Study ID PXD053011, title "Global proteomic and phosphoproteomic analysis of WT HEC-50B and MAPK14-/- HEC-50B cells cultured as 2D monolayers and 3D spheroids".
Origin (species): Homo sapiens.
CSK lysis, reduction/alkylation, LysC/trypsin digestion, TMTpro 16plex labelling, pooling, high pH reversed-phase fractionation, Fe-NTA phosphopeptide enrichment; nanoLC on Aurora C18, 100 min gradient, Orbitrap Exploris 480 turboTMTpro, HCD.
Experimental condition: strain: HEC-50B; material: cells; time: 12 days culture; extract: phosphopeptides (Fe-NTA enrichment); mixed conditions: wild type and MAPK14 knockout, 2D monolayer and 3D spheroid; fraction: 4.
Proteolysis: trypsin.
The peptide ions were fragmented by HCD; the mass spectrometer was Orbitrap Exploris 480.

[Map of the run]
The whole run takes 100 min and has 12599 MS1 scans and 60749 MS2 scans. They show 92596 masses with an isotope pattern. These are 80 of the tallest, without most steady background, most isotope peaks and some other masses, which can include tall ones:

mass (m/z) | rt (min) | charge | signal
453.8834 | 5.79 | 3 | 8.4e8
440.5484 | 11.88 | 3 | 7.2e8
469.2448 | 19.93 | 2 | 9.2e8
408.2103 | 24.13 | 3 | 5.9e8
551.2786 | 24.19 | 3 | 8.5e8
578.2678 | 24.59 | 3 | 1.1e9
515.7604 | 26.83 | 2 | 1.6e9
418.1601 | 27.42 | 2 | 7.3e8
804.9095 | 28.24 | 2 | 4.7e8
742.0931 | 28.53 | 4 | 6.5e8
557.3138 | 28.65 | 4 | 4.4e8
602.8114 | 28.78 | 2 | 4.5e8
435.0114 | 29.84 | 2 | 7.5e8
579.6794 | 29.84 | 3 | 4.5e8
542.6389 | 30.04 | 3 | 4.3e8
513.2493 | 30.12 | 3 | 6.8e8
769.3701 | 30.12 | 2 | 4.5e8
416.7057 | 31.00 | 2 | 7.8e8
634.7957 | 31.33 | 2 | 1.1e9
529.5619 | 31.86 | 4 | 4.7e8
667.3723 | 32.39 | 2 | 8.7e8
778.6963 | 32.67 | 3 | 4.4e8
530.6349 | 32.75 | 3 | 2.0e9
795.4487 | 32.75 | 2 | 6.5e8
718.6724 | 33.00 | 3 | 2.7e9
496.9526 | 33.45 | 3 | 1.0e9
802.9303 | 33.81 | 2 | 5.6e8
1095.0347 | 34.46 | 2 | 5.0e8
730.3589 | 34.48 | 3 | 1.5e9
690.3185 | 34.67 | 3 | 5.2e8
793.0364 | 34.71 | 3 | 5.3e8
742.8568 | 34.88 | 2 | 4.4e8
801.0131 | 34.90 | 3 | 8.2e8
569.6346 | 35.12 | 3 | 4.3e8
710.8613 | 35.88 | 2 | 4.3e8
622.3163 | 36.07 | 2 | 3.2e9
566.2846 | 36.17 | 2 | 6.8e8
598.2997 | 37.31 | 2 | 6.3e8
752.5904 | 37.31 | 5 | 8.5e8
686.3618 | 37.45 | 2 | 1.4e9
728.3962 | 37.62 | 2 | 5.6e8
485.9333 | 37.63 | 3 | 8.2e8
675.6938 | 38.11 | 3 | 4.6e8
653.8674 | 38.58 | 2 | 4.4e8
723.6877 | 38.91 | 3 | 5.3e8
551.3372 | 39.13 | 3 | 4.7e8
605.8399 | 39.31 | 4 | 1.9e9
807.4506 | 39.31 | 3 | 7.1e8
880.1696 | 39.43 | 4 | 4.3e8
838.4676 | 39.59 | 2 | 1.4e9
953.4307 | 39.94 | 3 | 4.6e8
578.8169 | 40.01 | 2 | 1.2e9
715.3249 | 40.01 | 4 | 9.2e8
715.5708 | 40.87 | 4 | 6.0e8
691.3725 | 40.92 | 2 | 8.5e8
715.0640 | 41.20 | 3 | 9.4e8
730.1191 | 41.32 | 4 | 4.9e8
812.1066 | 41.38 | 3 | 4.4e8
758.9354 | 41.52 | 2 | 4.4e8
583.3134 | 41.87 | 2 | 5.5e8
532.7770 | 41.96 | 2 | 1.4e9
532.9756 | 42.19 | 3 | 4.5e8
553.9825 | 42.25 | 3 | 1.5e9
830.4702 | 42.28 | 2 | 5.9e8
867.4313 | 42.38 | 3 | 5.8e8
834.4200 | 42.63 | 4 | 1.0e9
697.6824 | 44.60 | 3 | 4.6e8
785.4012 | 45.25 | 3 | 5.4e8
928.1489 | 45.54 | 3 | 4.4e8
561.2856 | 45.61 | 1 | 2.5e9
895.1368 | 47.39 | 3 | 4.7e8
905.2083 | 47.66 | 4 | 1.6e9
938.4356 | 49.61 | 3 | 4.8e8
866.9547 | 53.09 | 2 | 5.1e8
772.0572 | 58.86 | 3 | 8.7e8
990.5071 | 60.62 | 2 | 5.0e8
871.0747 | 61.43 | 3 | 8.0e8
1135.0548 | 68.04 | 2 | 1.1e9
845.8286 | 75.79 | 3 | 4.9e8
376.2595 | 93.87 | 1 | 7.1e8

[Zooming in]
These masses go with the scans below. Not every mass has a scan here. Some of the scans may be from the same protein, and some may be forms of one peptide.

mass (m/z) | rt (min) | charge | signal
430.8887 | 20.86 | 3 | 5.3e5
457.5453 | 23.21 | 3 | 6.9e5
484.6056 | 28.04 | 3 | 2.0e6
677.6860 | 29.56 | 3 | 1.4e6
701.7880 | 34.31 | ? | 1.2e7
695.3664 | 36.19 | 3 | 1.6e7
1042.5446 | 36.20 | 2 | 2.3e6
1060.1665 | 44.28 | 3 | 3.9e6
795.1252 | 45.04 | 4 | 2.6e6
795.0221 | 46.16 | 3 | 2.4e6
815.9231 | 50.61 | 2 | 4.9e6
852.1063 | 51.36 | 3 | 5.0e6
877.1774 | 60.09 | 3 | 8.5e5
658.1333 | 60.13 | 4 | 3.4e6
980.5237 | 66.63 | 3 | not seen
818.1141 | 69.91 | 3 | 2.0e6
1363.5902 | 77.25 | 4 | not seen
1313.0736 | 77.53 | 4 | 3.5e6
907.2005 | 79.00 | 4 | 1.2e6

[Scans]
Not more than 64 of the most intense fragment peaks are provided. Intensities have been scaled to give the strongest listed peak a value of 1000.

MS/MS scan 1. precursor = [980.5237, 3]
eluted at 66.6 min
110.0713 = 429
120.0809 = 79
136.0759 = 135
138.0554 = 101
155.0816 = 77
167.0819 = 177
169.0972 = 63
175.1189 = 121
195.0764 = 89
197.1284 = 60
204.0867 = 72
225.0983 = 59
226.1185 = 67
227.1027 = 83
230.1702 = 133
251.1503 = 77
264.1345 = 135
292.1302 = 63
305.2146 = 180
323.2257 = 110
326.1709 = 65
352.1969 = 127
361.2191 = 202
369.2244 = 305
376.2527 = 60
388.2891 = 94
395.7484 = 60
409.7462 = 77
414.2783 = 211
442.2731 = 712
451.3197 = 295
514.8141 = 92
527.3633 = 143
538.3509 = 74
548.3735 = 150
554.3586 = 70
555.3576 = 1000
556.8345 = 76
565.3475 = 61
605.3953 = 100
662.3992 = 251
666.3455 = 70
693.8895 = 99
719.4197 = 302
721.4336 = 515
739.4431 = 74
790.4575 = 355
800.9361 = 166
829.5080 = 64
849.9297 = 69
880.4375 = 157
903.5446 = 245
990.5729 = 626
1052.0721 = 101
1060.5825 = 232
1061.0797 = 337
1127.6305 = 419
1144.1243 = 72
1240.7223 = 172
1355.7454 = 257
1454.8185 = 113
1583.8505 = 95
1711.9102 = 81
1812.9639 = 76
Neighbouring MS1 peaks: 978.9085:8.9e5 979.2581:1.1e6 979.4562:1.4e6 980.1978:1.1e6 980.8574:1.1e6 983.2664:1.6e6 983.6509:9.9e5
Sequence: [TMTpro]-HLPS[Phospho]PPLTQEVDLHSIAGPPVPPR selected as M+1
Certainty: near certain, 99%
Protein: Son of sevenless homolog 1 (SOS1, Q07889)
Explained peaks: 110.0713: imm(H), 155.0816: internal GP, 175.1189: y1, 197.1284: internal PV, 225.0983: internal HS, 226.1185: internal AGP, 251.1503: internal LH, 305.2146: cleaved tag, 352.1969: y3-NH3, 361.2191: b4-H3PO4^2, 369.2244: y3, 409.7462: b5-H3PO4^2, 414.2783: a1, 442.2731: b1, 514.8141: b7-H3PO4^2, 527.3633: a2, 555.3576: b2, 565.3475: y5, 662.3992: y6, 666.3455: internal PPLTQE, 693.8895: b10-H3PO4^2, 719.4197: y7, 721.4336: b4-H3PO4, 790.4575: y8, 800.9361: b12-H3PO4^2, 849.9297: b12^2, 903.5446: y9, 990.5729: y10, 1052.0721: y20-NH3^2, 1060.5825: y20^2, 1061.0797: y20^2 M+1, 1127.6305: y11, 1240.7223: y12, 1355.7454: y13, 1454.8185: y14, 1583.8505: y15, 1711.9102: y16, 1812.9639: y17

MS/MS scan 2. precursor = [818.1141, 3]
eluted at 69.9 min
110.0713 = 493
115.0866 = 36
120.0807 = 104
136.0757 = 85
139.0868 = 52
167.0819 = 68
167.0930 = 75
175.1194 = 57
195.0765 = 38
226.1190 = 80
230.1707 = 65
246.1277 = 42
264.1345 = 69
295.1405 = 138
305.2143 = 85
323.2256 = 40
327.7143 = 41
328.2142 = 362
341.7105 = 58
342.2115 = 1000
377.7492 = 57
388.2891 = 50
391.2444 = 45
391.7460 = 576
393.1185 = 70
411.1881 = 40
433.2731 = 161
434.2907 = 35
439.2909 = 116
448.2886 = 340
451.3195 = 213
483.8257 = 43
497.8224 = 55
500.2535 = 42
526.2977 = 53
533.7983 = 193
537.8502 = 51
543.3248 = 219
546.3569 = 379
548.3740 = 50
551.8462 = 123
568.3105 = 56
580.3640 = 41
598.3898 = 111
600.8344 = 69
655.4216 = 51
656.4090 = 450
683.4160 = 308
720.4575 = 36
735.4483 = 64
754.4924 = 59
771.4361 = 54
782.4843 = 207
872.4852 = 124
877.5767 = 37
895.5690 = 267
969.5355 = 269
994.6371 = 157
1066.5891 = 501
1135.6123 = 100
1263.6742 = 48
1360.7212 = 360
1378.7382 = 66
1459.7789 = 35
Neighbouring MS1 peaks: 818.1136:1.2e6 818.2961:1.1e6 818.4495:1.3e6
Sequence: [TMTpro]-QLHVLVPQS[Phospho]PPTDLPGLTR
Certainty: near certain, 99%
Protein: Mediator of RNA polymerase II transcription subunit 26 (MED26, O95402)
Explained peaks: 110.0713: imm(H), 175.1194: y1, 226.1190: internal PQ, 305.2143: cleaved tag, 342.2115: b3^2, 391.7460: b4^2, 393.1185: internal PQS[Phospho], 411.1881: internal PPTD, 433.2731: b1, 448.2886: b5^2, 497.8224: b6^2, 526.2977: y5-NH3, 533.7983: y10^2, 543.3248: y5, 546.3569: b2, 568.3105: y11-H3PO4^2, 655.4216: a3, 656.4090: y6, 683.4160: b3, 754.4924: a4, 771.4361: y7, 782.4843: b4, 872.4852: y8, 895.5690: b5, 969.5355: y9, 994.6371: b6, 1066.5891: y10, 1135.6123: y11-H3PO4, 1263.6742: y12-H3PO4, 1360.7212: y13-H3PO4, 1459.7789: y14-H3PO4

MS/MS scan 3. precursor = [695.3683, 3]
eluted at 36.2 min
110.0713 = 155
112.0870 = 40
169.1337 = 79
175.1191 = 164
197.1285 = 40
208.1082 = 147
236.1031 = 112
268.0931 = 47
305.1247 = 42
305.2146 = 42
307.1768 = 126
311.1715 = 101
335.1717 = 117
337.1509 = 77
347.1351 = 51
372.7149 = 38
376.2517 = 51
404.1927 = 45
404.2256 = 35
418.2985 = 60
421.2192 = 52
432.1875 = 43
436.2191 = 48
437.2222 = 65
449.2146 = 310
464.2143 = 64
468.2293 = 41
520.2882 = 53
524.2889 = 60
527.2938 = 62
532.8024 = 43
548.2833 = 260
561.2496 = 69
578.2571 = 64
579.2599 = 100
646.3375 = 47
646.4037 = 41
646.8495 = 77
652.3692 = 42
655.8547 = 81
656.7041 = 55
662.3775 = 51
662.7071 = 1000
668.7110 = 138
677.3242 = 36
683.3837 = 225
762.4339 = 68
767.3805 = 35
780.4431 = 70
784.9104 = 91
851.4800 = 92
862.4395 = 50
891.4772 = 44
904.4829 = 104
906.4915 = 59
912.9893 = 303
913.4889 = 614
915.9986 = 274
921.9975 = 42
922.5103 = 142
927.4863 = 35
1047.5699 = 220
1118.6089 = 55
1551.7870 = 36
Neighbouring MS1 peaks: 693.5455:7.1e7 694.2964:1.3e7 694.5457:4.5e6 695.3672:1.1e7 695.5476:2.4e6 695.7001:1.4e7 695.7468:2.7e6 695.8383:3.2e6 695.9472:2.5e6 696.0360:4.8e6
Sequence: [TMTpro]-LTSSSAAPQRPIS[Phospho]TQR
Certainty: very likely, 95%
Protein: Microtubule-associated protein RP/EB family member 1 (MAPRE1, Q15691)
Explained peaks: 112.0870: imm(R-NH3), 175.1191: y1, 305.2146: cleaved tag, 404.2256: y3, 418.2985: b1, 532.8024: y9-H3PO4^2, 652.3692: b10^2, 662.7071: p-H3PO4^3, 683.3837: y6-H3PO4, 762.4339: b5-H2O, 780.4431: b5, 784.9104: y15-H3PO4^2, 851.4800: b6, 922.5103: b7

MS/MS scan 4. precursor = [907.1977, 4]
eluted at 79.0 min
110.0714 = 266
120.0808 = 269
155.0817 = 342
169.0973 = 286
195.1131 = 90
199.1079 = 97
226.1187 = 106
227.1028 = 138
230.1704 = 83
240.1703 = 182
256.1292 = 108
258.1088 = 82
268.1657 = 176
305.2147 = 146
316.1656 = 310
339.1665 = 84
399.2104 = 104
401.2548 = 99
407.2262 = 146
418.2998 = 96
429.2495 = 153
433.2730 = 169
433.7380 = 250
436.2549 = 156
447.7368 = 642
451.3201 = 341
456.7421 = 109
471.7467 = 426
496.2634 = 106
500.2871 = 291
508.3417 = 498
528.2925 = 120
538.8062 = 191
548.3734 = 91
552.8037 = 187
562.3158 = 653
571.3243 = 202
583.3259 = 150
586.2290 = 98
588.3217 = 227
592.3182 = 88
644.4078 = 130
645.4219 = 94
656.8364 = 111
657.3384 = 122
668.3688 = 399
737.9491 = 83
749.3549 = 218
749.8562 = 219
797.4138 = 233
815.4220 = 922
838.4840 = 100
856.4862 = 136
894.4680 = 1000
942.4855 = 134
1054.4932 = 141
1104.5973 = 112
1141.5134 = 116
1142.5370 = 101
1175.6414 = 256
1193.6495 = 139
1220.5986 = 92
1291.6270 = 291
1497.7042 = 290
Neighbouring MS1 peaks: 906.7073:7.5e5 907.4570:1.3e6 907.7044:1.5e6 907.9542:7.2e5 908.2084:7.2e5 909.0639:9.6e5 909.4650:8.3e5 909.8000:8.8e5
Sequence: [TMTpro]-QEPSS[Phospho]PPLAPGLPAFLAAPGTTSC[Carbamidomethyl]PEC[Carbamidomethyl]GK[TMTpro]
Certainty: likely, 65%
Alternatives: [TMTpro]-QEPS[Phospho]SPPLAPGLPAFLAAPGTTSC[Carbamidomethyl]PEC[Carbamidomethyl]GK[TMTpro] - long shot, 20%
Positional isomers that this scan does not fully resolve.
Protein: Zinc finger protein 444 (ZNF444, Q8N0Y2)
Explained peaks for the leading candidate: 120.0808: imm(F), 155.0817: internal PG, 169.0973: internal AP, 195.1131: internal PP, 199.1079: internal EP-CO, 226.1187: internal APG, 227.1028: internal EP, 256.1292: internal PGT, 268.1657: internal PGL, 305.2147: cleaved tag, 316.1656: internal PAF, 399.2104: y4^2, 429.2495: internal LPAF, 433.2730: b1, 436.2549: internal PLAPG, 447.7368: y5^2, 451.3201: y1, 500.2871: internal PAFLA, 508.3417: y2, 562.3158: b2, 571.3243: internal PAFLAA, 583.3259: internal PGLPAF, 668.3688: y3, 749.3549: y11^2, 749.8562: y11^2 M+1, 797.4138: y4, 815.4220: b5-H3PO4, 894.4680: y5, 1054.4932: y6, 1193.6495: b9-H3PO4, 1220.5986: b8, 1291.6270: b9, 1497.7042: y11

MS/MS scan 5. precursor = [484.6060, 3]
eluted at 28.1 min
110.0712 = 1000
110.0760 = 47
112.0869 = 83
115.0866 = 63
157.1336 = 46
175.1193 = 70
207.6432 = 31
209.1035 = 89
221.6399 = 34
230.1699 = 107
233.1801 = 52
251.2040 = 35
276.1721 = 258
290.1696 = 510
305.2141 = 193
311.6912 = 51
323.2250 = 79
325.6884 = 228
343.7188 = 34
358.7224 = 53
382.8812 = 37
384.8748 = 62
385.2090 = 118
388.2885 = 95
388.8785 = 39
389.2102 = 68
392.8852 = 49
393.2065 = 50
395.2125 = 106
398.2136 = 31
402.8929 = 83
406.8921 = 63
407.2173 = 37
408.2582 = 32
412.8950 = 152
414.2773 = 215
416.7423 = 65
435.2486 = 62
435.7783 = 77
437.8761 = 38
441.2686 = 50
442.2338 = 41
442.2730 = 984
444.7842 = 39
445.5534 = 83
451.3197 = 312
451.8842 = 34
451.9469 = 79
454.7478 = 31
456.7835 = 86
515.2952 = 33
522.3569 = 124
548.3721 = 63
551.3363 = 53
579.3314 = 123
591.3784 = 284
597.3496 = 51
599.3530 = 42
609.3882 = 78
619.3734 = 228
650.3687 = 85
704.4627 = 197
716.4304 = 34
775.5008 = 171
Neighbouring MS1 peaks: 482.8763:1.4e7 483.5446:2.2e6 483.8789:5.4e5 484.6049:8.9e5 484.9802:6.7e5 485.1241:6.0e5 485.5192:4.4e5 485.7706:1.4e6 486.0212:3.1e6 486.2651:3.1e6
Sequence: [TMTpro]-HHAIS[Phospho]AK[TMTpro]
Certainty: near certain, 99%
Protein: Calnexin (CANX, P27824)
Explained peaks: 110.0712: imm(H), 209.1035: internal HA, 221.6399: b1^2, 290.1696: b2^2, 305.2141: cleaved tag, 325.6884: b3^2, 393.2065: y4-NH3^2, 414.2773: a1, 416.7423: b5-H3PO4^2, 442.2730: b1, 451.3197: y1, 451.9469: p-H3PO4^3, 456.7835: y6-H3PO4^2, 522.3569: y2, 551.3363: a2, 579.3314: b2, 591.3784: y3-H3PO4, 650.3687: b3, 704.4627: y4-H3PO4, 775.5008: y5-H3PO4

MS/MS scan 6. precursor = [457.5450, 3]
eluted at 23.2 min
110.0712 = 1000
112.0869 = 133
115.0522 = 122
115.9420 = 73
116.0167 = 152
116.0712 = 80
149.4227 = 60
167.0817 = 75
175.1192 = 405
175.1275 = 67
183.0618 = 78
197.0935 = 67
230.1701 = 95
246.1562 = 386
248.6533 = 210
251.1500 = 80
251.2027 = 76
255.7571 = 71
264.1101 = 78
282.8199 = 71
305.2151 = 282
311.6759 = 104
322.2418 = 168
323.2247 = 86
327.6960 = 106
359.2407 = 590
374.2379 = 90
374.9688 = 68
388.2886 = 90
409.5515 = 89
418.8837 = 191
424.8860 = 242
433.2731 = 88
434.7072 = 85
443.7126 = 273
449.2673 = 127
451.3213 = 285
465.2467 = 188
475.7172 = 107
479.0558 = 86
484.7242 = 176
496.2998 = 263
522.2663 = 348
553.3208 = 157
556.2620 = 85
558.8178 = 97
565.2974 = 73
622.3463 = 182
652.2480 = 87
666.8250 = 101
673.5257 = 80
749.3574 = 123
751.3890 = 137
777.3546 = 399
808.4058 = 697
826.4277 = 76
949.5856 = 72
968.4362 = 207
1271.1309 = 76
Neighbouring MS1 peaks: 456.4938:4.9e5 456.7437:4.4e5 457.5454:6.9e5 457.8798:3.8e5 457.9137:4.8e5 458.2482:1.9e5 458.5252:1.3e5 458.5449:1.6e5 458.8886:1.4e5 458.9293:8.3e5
Sequence: [TMTpro]-C[Carbamidomethyl]GES[Phospho]GHLAR
Certainty: near certain, 99%
Protein: CCHC-type zinc finger nucleic acid binding protein (CNBP, P62633)
Explained peaks: 110.0712: imm(H), 112.0869: imm(R-NH3), 175.1192: y1, 246.1562: y2, 248.6533: y4^2, 251.1500: internal HL, 305.2151: cleaved tag, 311.6759: y6-H3PO4^2, 359.2407: y3, 424.8860: p-H3PO4^3, 465.2467: b1, 496.2998: y4, 522.2663: b2, 553.3208: y5, 622.3463: y6-H3PO4, 751.3890: y7-H3PO4, 777.3546: b5-H3PO4, 808.4058: y8-H3PO4

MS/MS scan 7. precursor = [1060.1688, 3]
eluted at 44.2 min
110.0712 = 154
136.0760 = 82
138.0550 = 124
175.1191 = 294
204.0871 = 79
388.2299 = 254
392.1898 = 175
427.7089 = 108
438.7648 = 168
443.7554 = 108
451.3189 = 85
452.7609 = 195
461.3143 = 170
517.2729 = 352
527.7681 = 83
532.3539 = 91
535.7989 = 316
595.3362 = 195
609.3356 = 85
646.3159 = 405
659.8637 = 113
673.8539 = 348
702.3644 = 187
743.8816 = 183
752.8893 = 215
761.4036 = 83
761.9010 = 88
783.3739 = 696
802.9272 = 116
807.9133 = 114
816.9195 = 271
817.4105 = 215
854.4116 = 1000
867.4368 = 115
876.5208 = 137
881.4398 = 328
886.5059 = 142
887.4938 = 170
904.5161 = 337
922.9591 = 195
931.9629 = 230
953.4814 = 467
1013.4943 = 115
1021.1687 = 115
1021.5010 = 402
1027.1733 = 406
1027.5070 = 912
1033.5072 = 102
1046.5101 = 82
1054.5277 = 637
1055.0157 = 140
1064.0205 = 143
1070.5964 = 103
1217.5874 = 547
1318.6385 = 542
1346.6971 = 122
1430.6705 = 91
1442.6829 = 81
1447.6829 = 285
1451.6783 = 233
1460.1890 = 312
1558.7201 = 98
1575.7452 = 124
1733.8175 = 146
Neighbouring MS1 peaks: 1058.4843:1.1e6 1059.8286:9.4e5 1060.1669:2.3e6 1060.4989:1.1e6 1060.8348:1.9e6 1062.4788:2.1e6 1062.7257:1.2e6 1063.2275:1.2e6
Sequence: [TMTpro]-RAPSTSPS[Phospho]FEGTQETYTVAHEENVR selected as M+1
Certainty: very likely, 95%
Protein: MAPK regulated corepressor interacting protein 2 (MCRIP2, Q9BUT9)
Explained peaks: 110.0712: imm(H), 136.0760: imm(Y), 175.1191: y1, 388.2299: y3, 392.1898: y6^2, 427.7089: y7^2, 443.7554: b6-H2O^2, 452.7609: b6^2, 461.3143: b1, 517.2729: y4, 527.7681: y9^2, 532.3539: b2, 535.7989: b8-H3PO4^2, 609.3356: b9-H3PO4^2, 646.3159: y5, 673.8539: b10-H3PO4^2, 702.3644: b11-H3PO4^2, 752.8893: b12-H3PO4^2, 783.3739: y6, 816.9195: b13-H3PO4^2, 854.4116: y7, 876.5208: a6, 881.4398: b14-H3PO4^2, 886.5059: b6-H2O, 887.4938: b6-NH3, 904.5161: b6, 931.9629: b15-H3PO4^2, 953.4814: y8, 1013.4943: b16-H3PO4^2, 1027.1733: p-H3PO4^3, 1027.5070: p-H3PO4^3 M+1, 1054.5277: y9, 1064.0205: b17-H3PO4^2, 1070.5964: b8-H3PO4, 1217.5874: y10, 1318.6385: y11, 1346.6971: b10-H3PO4, 1447.6829: y12, 1558.7201: y13-NH3, 1575.7452: y13, 1733.8175: y15

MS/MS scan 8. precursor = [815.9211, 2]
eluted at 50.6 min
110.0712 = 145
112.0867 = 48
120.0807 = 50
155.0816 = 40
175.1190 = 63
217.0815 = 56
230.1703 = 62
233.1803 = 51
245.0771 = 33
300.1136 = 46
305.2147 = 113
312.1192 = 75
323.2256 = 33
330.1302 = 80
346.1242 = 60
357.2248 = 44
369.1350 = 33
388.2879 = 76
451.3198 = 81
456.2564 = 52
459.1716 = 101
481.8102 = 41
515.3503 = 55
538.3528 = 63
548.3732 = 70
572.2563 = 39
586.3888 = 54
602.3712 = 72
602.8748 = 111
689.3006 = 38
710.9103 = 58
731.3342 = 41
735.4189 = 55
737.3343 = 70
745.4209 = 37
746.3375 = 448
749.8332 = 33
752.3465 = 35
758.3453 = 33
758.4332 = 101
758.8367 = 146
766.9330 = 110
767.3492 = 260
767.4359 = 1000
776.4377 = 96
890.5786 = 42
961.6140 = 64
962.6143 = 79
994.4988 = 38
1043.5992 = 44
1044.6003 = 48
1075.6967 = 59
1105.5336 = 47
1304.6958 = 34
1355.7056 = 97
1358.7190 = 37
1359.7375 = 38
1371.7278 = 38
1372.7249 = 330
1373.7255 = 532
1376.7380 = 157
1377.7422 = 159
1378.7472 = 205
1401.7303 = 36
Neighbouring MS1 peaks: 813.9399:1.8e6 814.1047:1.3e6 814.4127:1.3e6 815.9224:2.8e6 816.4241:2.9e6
Sequence: [Acetyl]-ATDELATK[TMTpro]LS[Phospho]R
Certainty: likely, 75%
Alternatives: [Acetyl]-ATDELAT[Phospho]K[TMTpro]LSR - long shot, 10%
Positional isomers that this scan does not fully resolve.
Protein: EF-hand domain-containing protein D2 (EFHD2, Q96C19)
Explained peaks for the leading candidate: 112.0867: imm(R-NH3), 175.1190: y1, 305.2147: cleaved tag, 312.1192: b3-H2O, 330.1302: b3, 357.2248: y3-H3PO4, 459.1716: b4, 572.2563: b5, 602.3712: y8-H3PO4^2, 766.9330: p-H3PO4^2, 890.5786: y5-H3PO4, 961.6140: y6-H3PO4

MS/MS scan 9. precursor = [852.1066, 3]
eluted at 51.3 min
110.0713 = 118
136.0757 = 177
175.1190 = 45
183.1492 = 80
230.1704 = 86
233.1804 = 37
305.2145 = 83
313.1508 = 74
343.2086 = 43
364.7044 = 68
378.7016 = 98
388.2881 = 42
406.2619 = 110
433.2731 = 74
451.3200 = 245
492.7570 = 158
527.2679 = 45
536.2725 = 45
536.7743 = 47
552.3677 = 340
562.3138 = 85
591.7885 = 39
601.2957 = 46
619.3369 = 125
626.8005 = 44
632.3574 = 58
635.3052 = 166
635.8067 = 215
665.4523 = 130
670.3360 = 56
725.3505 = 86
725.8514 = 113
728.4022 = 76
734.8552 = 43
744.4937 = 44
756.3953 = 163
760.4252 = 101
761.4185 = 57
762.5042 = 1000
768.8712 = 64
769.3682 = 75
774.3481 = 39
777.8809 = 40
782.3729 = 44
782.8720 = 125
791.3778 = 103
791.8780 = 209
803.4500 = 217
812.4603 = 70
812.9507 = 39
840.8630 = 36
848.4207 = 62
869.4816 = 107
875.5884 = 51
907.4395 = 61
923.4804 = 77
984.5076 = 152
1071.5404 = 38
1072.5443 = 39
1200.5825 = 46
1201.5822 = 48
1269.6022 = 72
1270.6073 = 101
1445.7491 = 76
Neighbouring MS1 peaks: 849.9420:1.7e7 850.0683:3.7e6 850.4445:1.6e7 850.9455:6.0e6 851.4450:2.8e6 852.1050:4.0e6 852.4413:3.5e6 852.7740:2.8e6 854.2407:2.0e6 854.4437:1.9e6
Sequence: [TMTpro]-QEGHLDSES[Phospho]PTNIPLTK[TMTpro]
Certainty: near certain, 98%
Protein: Pleckstrin homology domain-containing family G member 2 (PLEKHG2, Q9H7P9)
Explained peaks: 110.0713: imm(H), 305.2145: cleaved tag, 313.1508: internal PTN, 378.7016: b4^2, 433.2731: b1, 451.3200: y1, 492.7570: b6^2, 527.2679: b7-H2O^2, 536.2725: b7^2, 536.7743: b7^2 M+1, 552.3677: y2, 562.3138: b2, 591.7885: b8-H2O^2, 619.3369: b3, 635.3052: b9-H3PO4^2, 635.8067: b9-H3PO4^2 M+1, 665.4523: y3, 728.4022: a4, 744.4937: y4-H2O, 756.3953: b4, 762.5042: y4, 791.3778: b12-H3PO4^2, 869.4816: b5, 875.5884: y5, 984.5076: b6, 1071.5404: b7, 1072.5443: b7 M+1, 1200.5825: b8, 1201.5822: b8 M+1, 1269.6022: b9-H3PO4, 1270.6073: b9-H3PO4 M+1

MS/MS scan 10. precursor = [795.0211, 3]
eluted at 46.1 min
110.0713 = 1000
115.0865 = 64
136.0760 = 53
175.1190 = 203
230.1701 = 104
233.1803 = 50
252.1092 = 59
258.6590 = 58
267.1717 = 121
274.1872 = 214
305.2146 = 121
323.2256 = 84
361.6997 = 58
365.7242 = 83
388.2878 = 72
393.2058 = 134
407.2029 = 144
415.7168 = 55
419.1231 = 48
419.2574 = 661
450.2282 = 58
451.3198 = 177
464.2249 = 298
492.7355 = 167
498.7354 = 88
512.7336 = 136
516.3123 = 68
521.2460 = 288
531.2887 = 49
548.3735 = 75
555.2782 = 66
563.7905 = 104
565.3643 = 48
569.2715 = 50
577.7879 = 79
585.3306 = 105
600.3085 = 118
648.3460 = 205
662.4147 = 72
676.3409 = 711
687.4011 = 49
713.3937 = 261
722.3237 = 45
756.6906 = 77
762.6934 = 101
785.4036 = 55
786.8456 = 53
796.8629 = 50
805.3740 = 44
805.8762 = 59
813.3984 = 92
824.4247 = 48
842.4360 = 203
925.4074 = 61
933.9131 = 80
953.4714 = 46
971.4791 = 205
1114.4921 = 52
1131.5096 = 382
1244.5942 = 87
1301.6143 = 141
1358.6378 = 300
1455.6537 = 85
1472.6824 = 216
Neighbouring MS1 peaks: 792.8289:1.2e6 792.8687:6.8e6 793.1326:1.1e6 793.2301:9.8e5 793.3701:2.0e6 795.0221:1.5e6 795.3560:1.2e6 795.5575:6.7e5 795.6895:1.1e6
Sequence: [TMTpro]-NPC[Carbamidomethyl]HNGGLC[Carbamidomethyl]EEIS[Phospho]QEVR
Certainty: near certain, 99%
Protein: Lactadherin (MFGE8, Q08431)
Explained peaks: 110.0713: imm(H), 175.1190: y1, 252.1092: internal HN, 274.1872: y2, 305.2146: cleaved tag, 407.2029: b4^2, 419.1231: internal C[Carbamidomethyl]EE, 419.2574: b1, 464.2249: b5^2, 492.7355: b6^2, 512.7336: b7-NH3^2, 516.3123: b2, 521.2460: b7^2, 531.2887: y4, 569.2715: b8-NH3^2, 577.7879: b8^2, 600.3085: y5-H3PO4, 648.3460: a3, 676.3409: b3, 713.3937: y6-H3PO4, 722.3237: b10^2, 785.4036: a4, 786.8456: b11^2, 805.3740: y14-H3PO4^2, 805.8762: y14-H3PO4^2 M+1, 813.3984: b4, 842.4360: y7-H3PO4, 933.9131: y16-H3PO4^2, 971.4791: y8-H3PO4, 1131.5096: y9-H3PO4, 1244.5942: y10-H3PO4, 1301.6143: y11-H3PO4, 1358.6378: y12-H3PO4, 1472.6824: y13-H3PO4

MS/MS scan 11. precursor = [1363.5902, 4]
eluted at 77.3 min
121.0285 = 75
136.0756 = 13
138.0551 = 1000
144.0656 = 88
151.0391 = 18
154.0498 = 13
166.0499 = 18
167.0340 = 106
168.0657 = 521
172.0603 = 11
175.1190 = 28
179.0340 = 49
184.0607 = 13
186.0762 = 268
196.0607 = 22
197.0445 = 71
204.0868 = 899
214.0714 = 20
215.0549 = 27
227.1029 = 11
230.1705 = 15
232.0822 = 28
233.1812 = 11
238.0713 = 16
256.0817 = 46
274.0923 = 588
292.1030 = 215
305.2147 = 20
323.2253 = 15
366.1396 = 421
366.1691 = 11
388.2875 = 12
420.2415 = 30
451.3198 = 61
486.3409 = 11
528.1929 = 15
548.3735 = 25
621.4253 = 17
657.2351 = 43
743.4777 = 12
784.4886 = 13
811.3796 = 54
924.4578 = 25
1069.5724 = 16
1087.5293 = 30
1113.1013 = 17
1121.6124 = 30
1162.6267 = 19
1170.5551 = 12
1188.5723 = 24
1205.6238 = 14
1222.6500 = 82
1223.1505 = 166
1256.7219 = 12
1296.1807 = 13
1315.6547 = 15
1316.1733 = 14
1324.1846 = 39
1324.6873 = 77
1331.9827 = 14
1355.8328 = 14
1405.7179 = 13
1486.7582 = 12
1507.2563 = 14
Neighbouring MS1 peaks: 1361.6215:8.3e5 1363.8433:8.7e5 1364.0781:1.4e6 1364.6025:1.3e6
Sequence: [TMTpro]-DFEDLYTPVNGSIVIVR plus an N-glycan near 3210 Da; its composition is open
Certainty: very likely, 90%
Protein: Transferrin receptor protein 1 (TFRC, P02786)
Explained peaks: 136.0756: imm(Y), 138.0551: HexNAc fragment oxonium, 144.0656: HexNAc fragment oxonium, 168.0657: HexNAc-2H2O oxonium, 175.1190: y1, 186.0762: HexNAc-H2O oxonium, 204.0868: HexNAc oxonium, 274.0923: NeuAc-H2O oxonium, 292.1030: NeuAc oxonium, 305.2147: cleaved tag, 366.1396: HexHexNAc oxonium, 420.2415: b1, 486.3409: y4, 528.1929: Hex2HexNAc oxonium, 657.2351: HexHexNAcNeuAc oxonium, 743.4777: y7, 811.3796: b4, 924.4578: b5, 1087.5293: b6, 1170.5551: b7-H2O, 1188.5723: b7, 1222.6500: Y1^2, 1223.1505: Y1^2 M+1, 1324.1846: Y2^2, 1324.6873: Y2^2 M+1

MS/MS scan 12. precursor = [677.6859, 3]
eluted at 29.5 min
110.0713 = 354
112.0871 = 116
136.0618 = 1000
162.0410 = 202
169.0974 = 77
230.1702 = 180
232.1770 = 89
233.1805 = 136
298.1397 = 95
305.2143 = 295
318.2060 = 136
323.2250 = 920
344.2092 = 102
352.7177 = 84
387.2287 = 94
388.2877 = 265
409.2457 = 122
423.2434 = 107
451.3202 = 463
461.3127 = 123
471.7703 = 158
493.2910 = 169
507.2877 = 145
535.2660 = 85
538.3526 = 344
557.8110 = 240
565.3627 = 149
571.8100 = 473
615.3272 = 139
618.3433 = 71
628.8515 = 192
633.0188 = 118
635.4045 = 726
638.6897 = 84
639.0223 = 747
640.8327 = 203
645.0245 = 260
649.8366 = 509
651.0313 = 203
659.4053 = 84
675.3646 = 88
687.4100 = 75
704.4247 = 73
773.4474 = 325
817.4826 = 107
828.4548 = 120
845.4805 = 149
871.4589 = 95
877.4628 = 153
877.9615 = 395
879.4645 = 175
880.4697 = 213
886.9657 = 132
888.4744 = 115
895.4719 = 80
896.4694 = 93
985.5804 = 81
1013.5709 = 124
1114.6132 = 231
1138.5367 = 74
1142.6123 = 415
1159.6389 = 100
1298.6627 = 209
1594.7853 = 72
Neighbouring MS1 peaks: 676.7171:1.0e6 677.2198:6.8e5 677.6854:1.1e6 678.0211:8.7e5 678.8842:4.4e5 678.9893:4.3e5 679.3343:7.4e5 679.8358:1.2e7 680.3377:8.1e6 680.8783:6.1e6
Sequence: [TMTpro]-RPESAPAESS[Phospho]PSK[TMTpro]
Certainty: near certain, 99%
Protein: Son of sevenless homolog 1 (SOS1, Q07889)
Explained peaks: 112.0871: imm(R-NH3), 298.1397: internal PAE, 305.2143: cleaved tag, 318.2060: y3^2, 344.2092: b3^2, 352.7177: y4-H3PO4^2, 423.2434: b5^2, 451.3202: y1, 461.3127: b1, 471.7703: b6^2, 507.2877: b7^2, 538.3526: y2, 571.8100: b8^2, 615.3272: b9^2, 635.4045: y3, 645.0245: p-H3PO4^3, 649.8366: b10-H3PO4^2, 687.4100: b3, 704.4247: y4-H3PO4, 817.4826: a5, 828.4548: b5-NH3, 845.4805: b5, 985.5804: a7, 1013.5709: b7, 1114.6132: a8, 1142.6123: b8, 1298.6627: b10-H3PO4

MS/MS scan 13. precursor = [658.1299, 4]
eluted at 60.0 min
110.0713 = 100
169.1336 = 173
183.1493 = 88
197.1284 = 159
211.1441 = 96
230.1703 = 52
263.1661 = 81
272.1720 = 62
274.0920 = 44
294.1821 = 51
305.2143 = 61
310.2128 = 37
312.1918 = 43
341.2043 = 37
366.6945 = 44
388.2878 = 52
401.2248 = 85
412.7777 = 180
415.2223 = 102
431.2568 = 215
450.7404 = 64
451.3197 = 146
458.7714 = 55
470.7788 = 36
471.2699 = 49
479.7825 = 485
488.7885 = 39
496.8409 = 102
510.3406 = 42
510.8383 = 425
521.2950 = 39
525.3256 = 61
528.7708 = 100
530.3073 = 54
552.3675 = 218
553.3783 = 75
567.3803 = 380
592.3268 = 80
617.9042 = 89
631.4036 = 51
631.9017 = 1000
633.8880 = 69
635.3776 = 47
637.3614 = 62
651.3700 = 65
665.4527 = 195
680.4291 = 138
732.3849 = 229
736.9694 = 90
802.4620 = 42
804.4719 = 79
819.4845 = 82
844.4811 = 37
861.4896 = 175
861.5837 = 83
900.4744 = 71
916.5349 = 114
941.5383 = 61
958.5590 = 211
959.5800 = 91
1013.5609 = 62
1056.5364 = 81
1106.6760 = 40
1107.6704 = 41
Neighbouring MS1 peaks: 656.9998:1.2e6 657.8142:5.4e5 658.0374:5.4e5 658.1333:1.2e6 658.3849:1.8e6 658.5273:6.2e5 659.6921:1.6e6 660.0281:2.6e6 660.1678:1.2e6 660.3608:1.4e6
Sequence: [TMTpro]-SK[TMTpro]PVLEPLTPPLGS[Phospho]PRPR
Certainty: near certain, 99%
Protein: Pleckstrin homology domain-containing family G member 2 (PLEKHG2, Q9H7P9)
Explained peaks: 169.1336: internal PV-CO, 183.1493: internal PL-CO, 197.1284: internal PV, 211.1441: internal PL, 263.1661: y4^2, 272.1720: y2, 294.1821: internal PLT-H2O, 305.2143: cleaved tag, 310.2128: internal PVL, 312.1918: internal PLT, 412.7777: b2^2, 431.2568: y8-H3PO4^2, 479.7825: y9-H3PO4^2, 510.8383: b4^2, 525.3256: y4, 528.7708: y9^2, 530.3073: y10-H3PO4^2, 567.3803: b5^2, 631.9017: b6^2, 635.3776: y12-H3PO4^2, 651.3700: y6-H3PO4, 680.4291: b7^2, 736.9694: b8^2, 958.5590: y9-H3PO4, 1056.5364: y9

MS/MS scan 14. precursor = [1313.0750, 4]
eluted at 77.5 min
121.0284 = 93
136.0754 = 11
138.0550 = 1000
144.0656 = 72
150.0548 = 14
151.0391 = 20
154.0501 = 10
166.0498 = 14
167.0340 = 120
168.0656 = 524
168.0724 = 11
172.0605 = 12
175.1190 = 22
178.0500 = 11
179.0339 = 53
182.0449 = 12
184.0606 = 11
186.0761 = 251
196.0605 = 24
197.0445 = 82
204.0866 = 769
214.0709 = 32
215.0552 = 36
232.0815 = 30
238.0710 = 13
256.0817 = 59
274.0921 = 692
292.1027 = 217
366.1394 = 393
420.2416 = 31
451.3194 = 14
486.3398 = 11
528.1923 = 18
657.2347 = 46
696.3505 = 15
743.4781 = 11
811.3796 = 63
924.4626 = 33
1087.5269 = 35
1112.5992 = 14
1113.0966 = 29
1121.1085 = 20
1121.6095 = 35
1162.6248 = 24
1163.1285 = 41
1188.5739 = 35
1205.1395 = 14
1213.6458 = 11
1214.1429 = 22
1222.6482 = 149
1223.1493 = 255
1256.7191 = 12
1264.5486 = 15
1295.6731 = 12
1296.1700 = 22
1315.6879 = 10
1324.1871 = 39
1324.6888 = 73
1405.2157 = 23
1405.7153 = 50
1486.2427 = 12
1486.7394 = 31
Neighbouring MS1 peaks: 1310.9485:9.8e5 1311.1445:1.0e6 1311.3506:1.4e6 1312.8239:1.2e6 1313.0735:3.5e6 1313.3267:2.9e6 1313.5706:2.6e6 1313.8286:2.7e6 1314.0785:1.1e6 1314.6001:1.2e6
Sequence: [TMTpro]-DFEDLYTPVN[Glycan:HexNAc5Hex6Fuc1NeuAc3]GSIVIVR selected as M+1
Certainty: very likely, 90%
Protein: Transferrin receptor protein 1 (TFRC, P02786)
Explained peaks: 136.0754: imm(Y), 138.0550: HexNAc fragment oxonium, 144.0656: HexNAc fragment oxonium, 168.0656: HexNAc-2H2O oxonium, 175.1190: y1, 186.0761: HexNAc-H2O oxonium, 204.0866: HexNAc oxonium, 274.0921: NeuAc-H2O oxonium, 292.1027: NeuAc oxonium, 366.1394: HexHexNAc oxonium, 420.2416: b1, 486.3398: y4, 528.1923: Hex2HexNAc oxonium, 657.2347: HexHexNAcNeuAc oxonium, 696.3505: b3, 743.4781: y7, 811.3796: b4, 924.4626: b5, 1087.5269: b6, 1121.1085: Y0^2, 1121.6095: Y0^2 M+1, 1188.5739: b7, 1222.6482: Y1^2, 1223.1493: Y1^2 M+1, 1295.6731: Y1+Fuc^2, 1296.1700: Y1+Fuc^2 M+1, 1324.1871: Y2^2, 1324.6888: Y2^2 M+1, 1405.2157: Y3^2, 1405.7153: Y3^2 M+1, 1486.2427: Y4^2, 1486.7394: Y4^2 M+1

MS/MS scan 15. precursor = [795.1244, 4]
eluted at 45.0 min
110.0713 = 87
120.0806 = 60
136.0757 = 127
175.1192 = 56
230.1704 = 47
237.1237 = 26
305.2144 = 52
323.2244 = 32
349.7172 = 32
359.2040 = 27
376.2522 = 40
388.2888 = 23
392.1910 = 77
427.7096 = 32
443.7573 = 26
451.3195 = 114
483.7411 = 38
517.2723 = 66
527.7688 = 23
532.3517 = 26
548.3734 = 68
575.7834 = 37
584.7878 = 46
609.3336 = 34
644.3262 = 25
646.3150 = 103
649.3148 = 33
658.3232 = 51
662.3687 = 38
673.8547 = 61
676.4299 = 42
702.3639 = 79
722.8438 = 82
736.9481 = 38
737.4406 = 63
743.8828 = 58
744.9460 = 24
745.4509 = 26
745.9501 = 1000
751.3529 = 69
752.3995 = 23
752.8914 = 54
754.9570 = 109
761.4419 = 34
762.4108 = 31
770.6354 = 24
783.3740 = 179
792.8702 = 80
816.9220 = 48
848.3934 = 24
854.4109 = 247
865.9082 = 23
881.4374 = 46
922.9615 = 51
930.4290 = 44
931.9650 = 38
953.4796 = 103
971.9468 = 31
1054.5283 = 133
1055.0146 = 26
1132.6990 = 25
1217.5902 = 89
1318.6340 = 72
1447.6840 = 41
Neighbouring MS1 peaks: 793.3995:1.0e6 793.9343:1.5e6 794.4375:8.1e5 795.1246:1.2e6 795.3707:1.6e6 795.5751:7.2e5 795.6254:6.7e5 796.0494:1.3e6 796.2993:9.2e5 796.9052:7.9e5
Sequence: [TMTpro]-RAPS[Phospho]TSPSFEGTQETYTVAHEENVR
Certainty: toss-up, 60%
Alternatives: [TMTpro]-RAPSTS[Phospho]PSFEGTQETYTVAHEENVR - long shot, 30%
Positional isomers that this scan does not fully resolve.
Protein: MAPK regulated corepressor interacting protein 2 (MCRIP2, Q9BUT9)
Explained peaks for the leading candidate: 110.0713: imm(H), 120.0806: imm(F), 136.0757: imm(Y), 175.1192: y1, 305.2144: cleaved tag, 349.7172: b4-H3PO4^2, 392.1910: y6^2, 427.7096: y7^2, 443.7573: b6-H3PO4^2, 483.7411: b6-H2O^2, 517.2723: y4, 527.7688: y9^2, 532.3517: b2, 575.7834: b8-H2O^2, 584.7878: b8^2, 609.3336: b9-H3PO4^2, 646.3150: y5, 649.3148: b9-H2O^2, 658.3232: b9^2, 673.8547: b10-H3PO4^2, 702.3639: b11-H3PO4^2, 722.8438: b10^2, 751.3529: b11^2, 752.8914: b12-H3PO4^2, 770.6354: p-H3PO4^4, 783.3740: y6, 792.8702: b12-H2O^2, 816.9220: b13-H3PO4^2, 854.4109: y7, 865.9082: b13^2, 881.4374: b14-H3PO4^2, 930.4290: b14^2, 931.9650: b15-H3PO4^2, 953.4796: y8, 971.9468: b15-H2O^2, 1054.5283: y9, 1217.5902: y10, 1318.6340: y11, 1447.6840: y12

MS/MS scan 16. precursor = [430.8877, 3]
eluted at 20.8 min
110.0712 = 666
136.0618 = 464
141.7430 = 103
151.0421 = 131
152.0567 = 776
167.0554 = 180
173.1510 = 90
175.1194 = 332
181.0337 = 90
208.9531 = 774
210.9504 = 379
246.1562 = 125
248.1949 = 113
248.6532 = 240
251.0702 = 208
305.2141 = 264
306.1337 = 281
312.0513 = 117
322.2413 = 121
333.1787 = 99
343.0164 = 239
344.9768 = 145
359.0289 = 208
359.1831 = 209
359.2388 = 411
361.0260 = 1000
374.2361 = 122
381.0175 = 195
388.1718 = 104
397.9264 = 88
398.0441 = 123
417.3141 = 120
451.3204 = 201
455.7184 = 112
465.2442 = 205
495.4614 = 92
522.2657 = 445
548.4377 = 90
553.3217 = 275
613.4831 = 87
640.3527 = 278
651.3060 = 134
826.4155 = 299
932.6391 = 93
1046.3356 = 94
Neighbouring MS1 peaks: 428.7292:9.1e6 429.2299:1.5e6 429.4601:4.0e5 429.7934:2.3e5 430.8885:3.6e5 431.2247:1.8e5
Relative to scan 6, the neutral mass is about 79.97 Da lighter. Shared peaks include scan 6's b1, b2, y1, y2, y3, y4^2 and y5.
Sequence: [TMTpro]-C[Carbamidomethyl]GESGHLAR
Certainty: near certain, 99%
Protein: CCHC-type zinc finger nucleic acid binding protein (CNBP, P62633)
Explained peaks: 110.0712: imm(H), 175.1194: y1, 246.1562: y2, 248.6532: y4^2, 305.2141: cleaved tag, 359.2388: y3, 465.2442: b1, 522.2657: b2, 553.3217: y5, 640.3527: y6, 651.3060: b3, 826.4155: y8

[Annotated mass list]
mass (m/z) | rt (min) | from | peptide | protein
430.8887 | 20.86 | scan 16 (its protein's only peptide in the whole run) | [TMTpro]-C[Carbamidomethyl]GESGHLAR | CNBP (rests on one peptide)
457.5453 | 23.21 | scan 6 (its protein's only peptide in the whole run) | [TMTpro]-C[Carbamidomethyl]GES[Phospho]GHLAR | CNBP (rests on one peptide)
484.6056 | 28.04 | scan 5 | [TMTpro]-HHAIS[Phospho]AK[TMTpro] | CANX
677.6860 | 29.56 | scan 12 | [TMTpro]-RPESAPAESS[Phospho]PSK[TMTpro] | SOS1
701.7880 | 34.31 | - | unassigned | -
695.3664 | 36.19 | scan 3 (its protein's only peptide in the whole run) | [TMTpro]-LTSSSAAPQRPIS[Phospho]TQR | MAPRE1 (rests on one peptide)
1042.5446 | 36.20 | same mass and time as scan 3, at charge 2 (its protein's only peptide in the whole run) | [TMTpro]-LTSSSAAPQRPIS[Phospho]TQR | MAPRE1 (rests on one peptide)
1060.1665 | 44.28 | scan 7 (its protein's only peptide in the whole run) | [TMTpro]-RAPSTSPS[Phospho]FEGTQETYTVAHEENVR selected as M+1 | MCRIP2 (rests on one peptide)
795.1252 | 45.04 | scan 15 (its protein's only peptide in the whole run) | [TMTpro]-RAPS[Phospho]TSPSFEGTQETYTVAHEENVR (site uncertain) | MCRIP2 (rests on one peptide)
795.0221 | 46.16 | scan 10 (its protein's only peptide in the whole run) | [TMTpro]-NPC[Carbamidomethyl]HNGGLC[Carbamidomethyl]EEIS[Phospho]QEVR | MFGE8 (rests on one peptide)
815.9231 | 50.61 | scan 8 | [Acetyl]-ATDELATK[TMTpro]LS[Phospho]R (site uncertain) | EFHD2
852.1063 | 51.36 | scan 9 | [TMTpro]-QEGHLDSES[Phospho]PTNIPLTK[TMTpro] | PLEKHG2
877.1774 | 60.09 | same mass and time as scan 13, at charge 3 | [TMTpro]-SK[TMTpro]PVLEPLTPPLGS[Phospho]PRPR | PLEKHG2
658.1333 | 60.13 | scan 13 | [TMTpro]-SK[TMTpro]PVLEPLTPPLGS[Phospho]PRPR | PLEKHG2
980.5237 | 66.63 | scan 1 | [TMTpro]-HLPS[Phospho]PPLTQEVDLHSIAGPPVPPR selected as M+1 | SOS1
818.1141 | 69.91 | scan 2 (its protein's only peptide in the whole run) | [TMTpro]-QLHVLVPQS[Phospho]PPTDLPGLTR | MED26 (rests on one peptide)
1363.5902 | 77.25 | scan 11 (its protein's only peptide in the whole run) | [TMTpro]-DFEDLYTPVNGSIVIVR plus an N-glycan near 3210 Da; its composition is open | TFRC (rests on one peptide)
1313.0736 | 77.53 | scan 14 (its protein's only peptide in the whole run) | [TMTpro]-DFEDLYTPVN[Glycan:HexNAc5Hex6Fuc1NeuAc3]GSIVIVR selected as M+1 | TFRC (rests on one peptide)
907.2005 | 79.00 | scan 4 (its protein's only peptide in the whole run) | [TMTpro]-QEPSS[Phospho]PPLAPGLPAFLAAPGTTSC[Carbamidomethyl]PEC[Carbamidomethyl]GK[TMTpro] (site uncertain) | ZNF444 (rests on one peptide)

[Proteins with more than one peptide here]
- Scans 1 and 12: 2 peptides of Son of sevenless homolog 1 (SOS1, Q07889). These scans cover residues 1158-1170 and 1272-1295 of its 1333 residues.
- Scans 9 and 13: 2 peptides of Pleckstrin homology domain-containing family G member 2 (PLEKHG2, Q9H7P9). These scans cover residues 437-454 and 1041-1057 of its 1386 residues.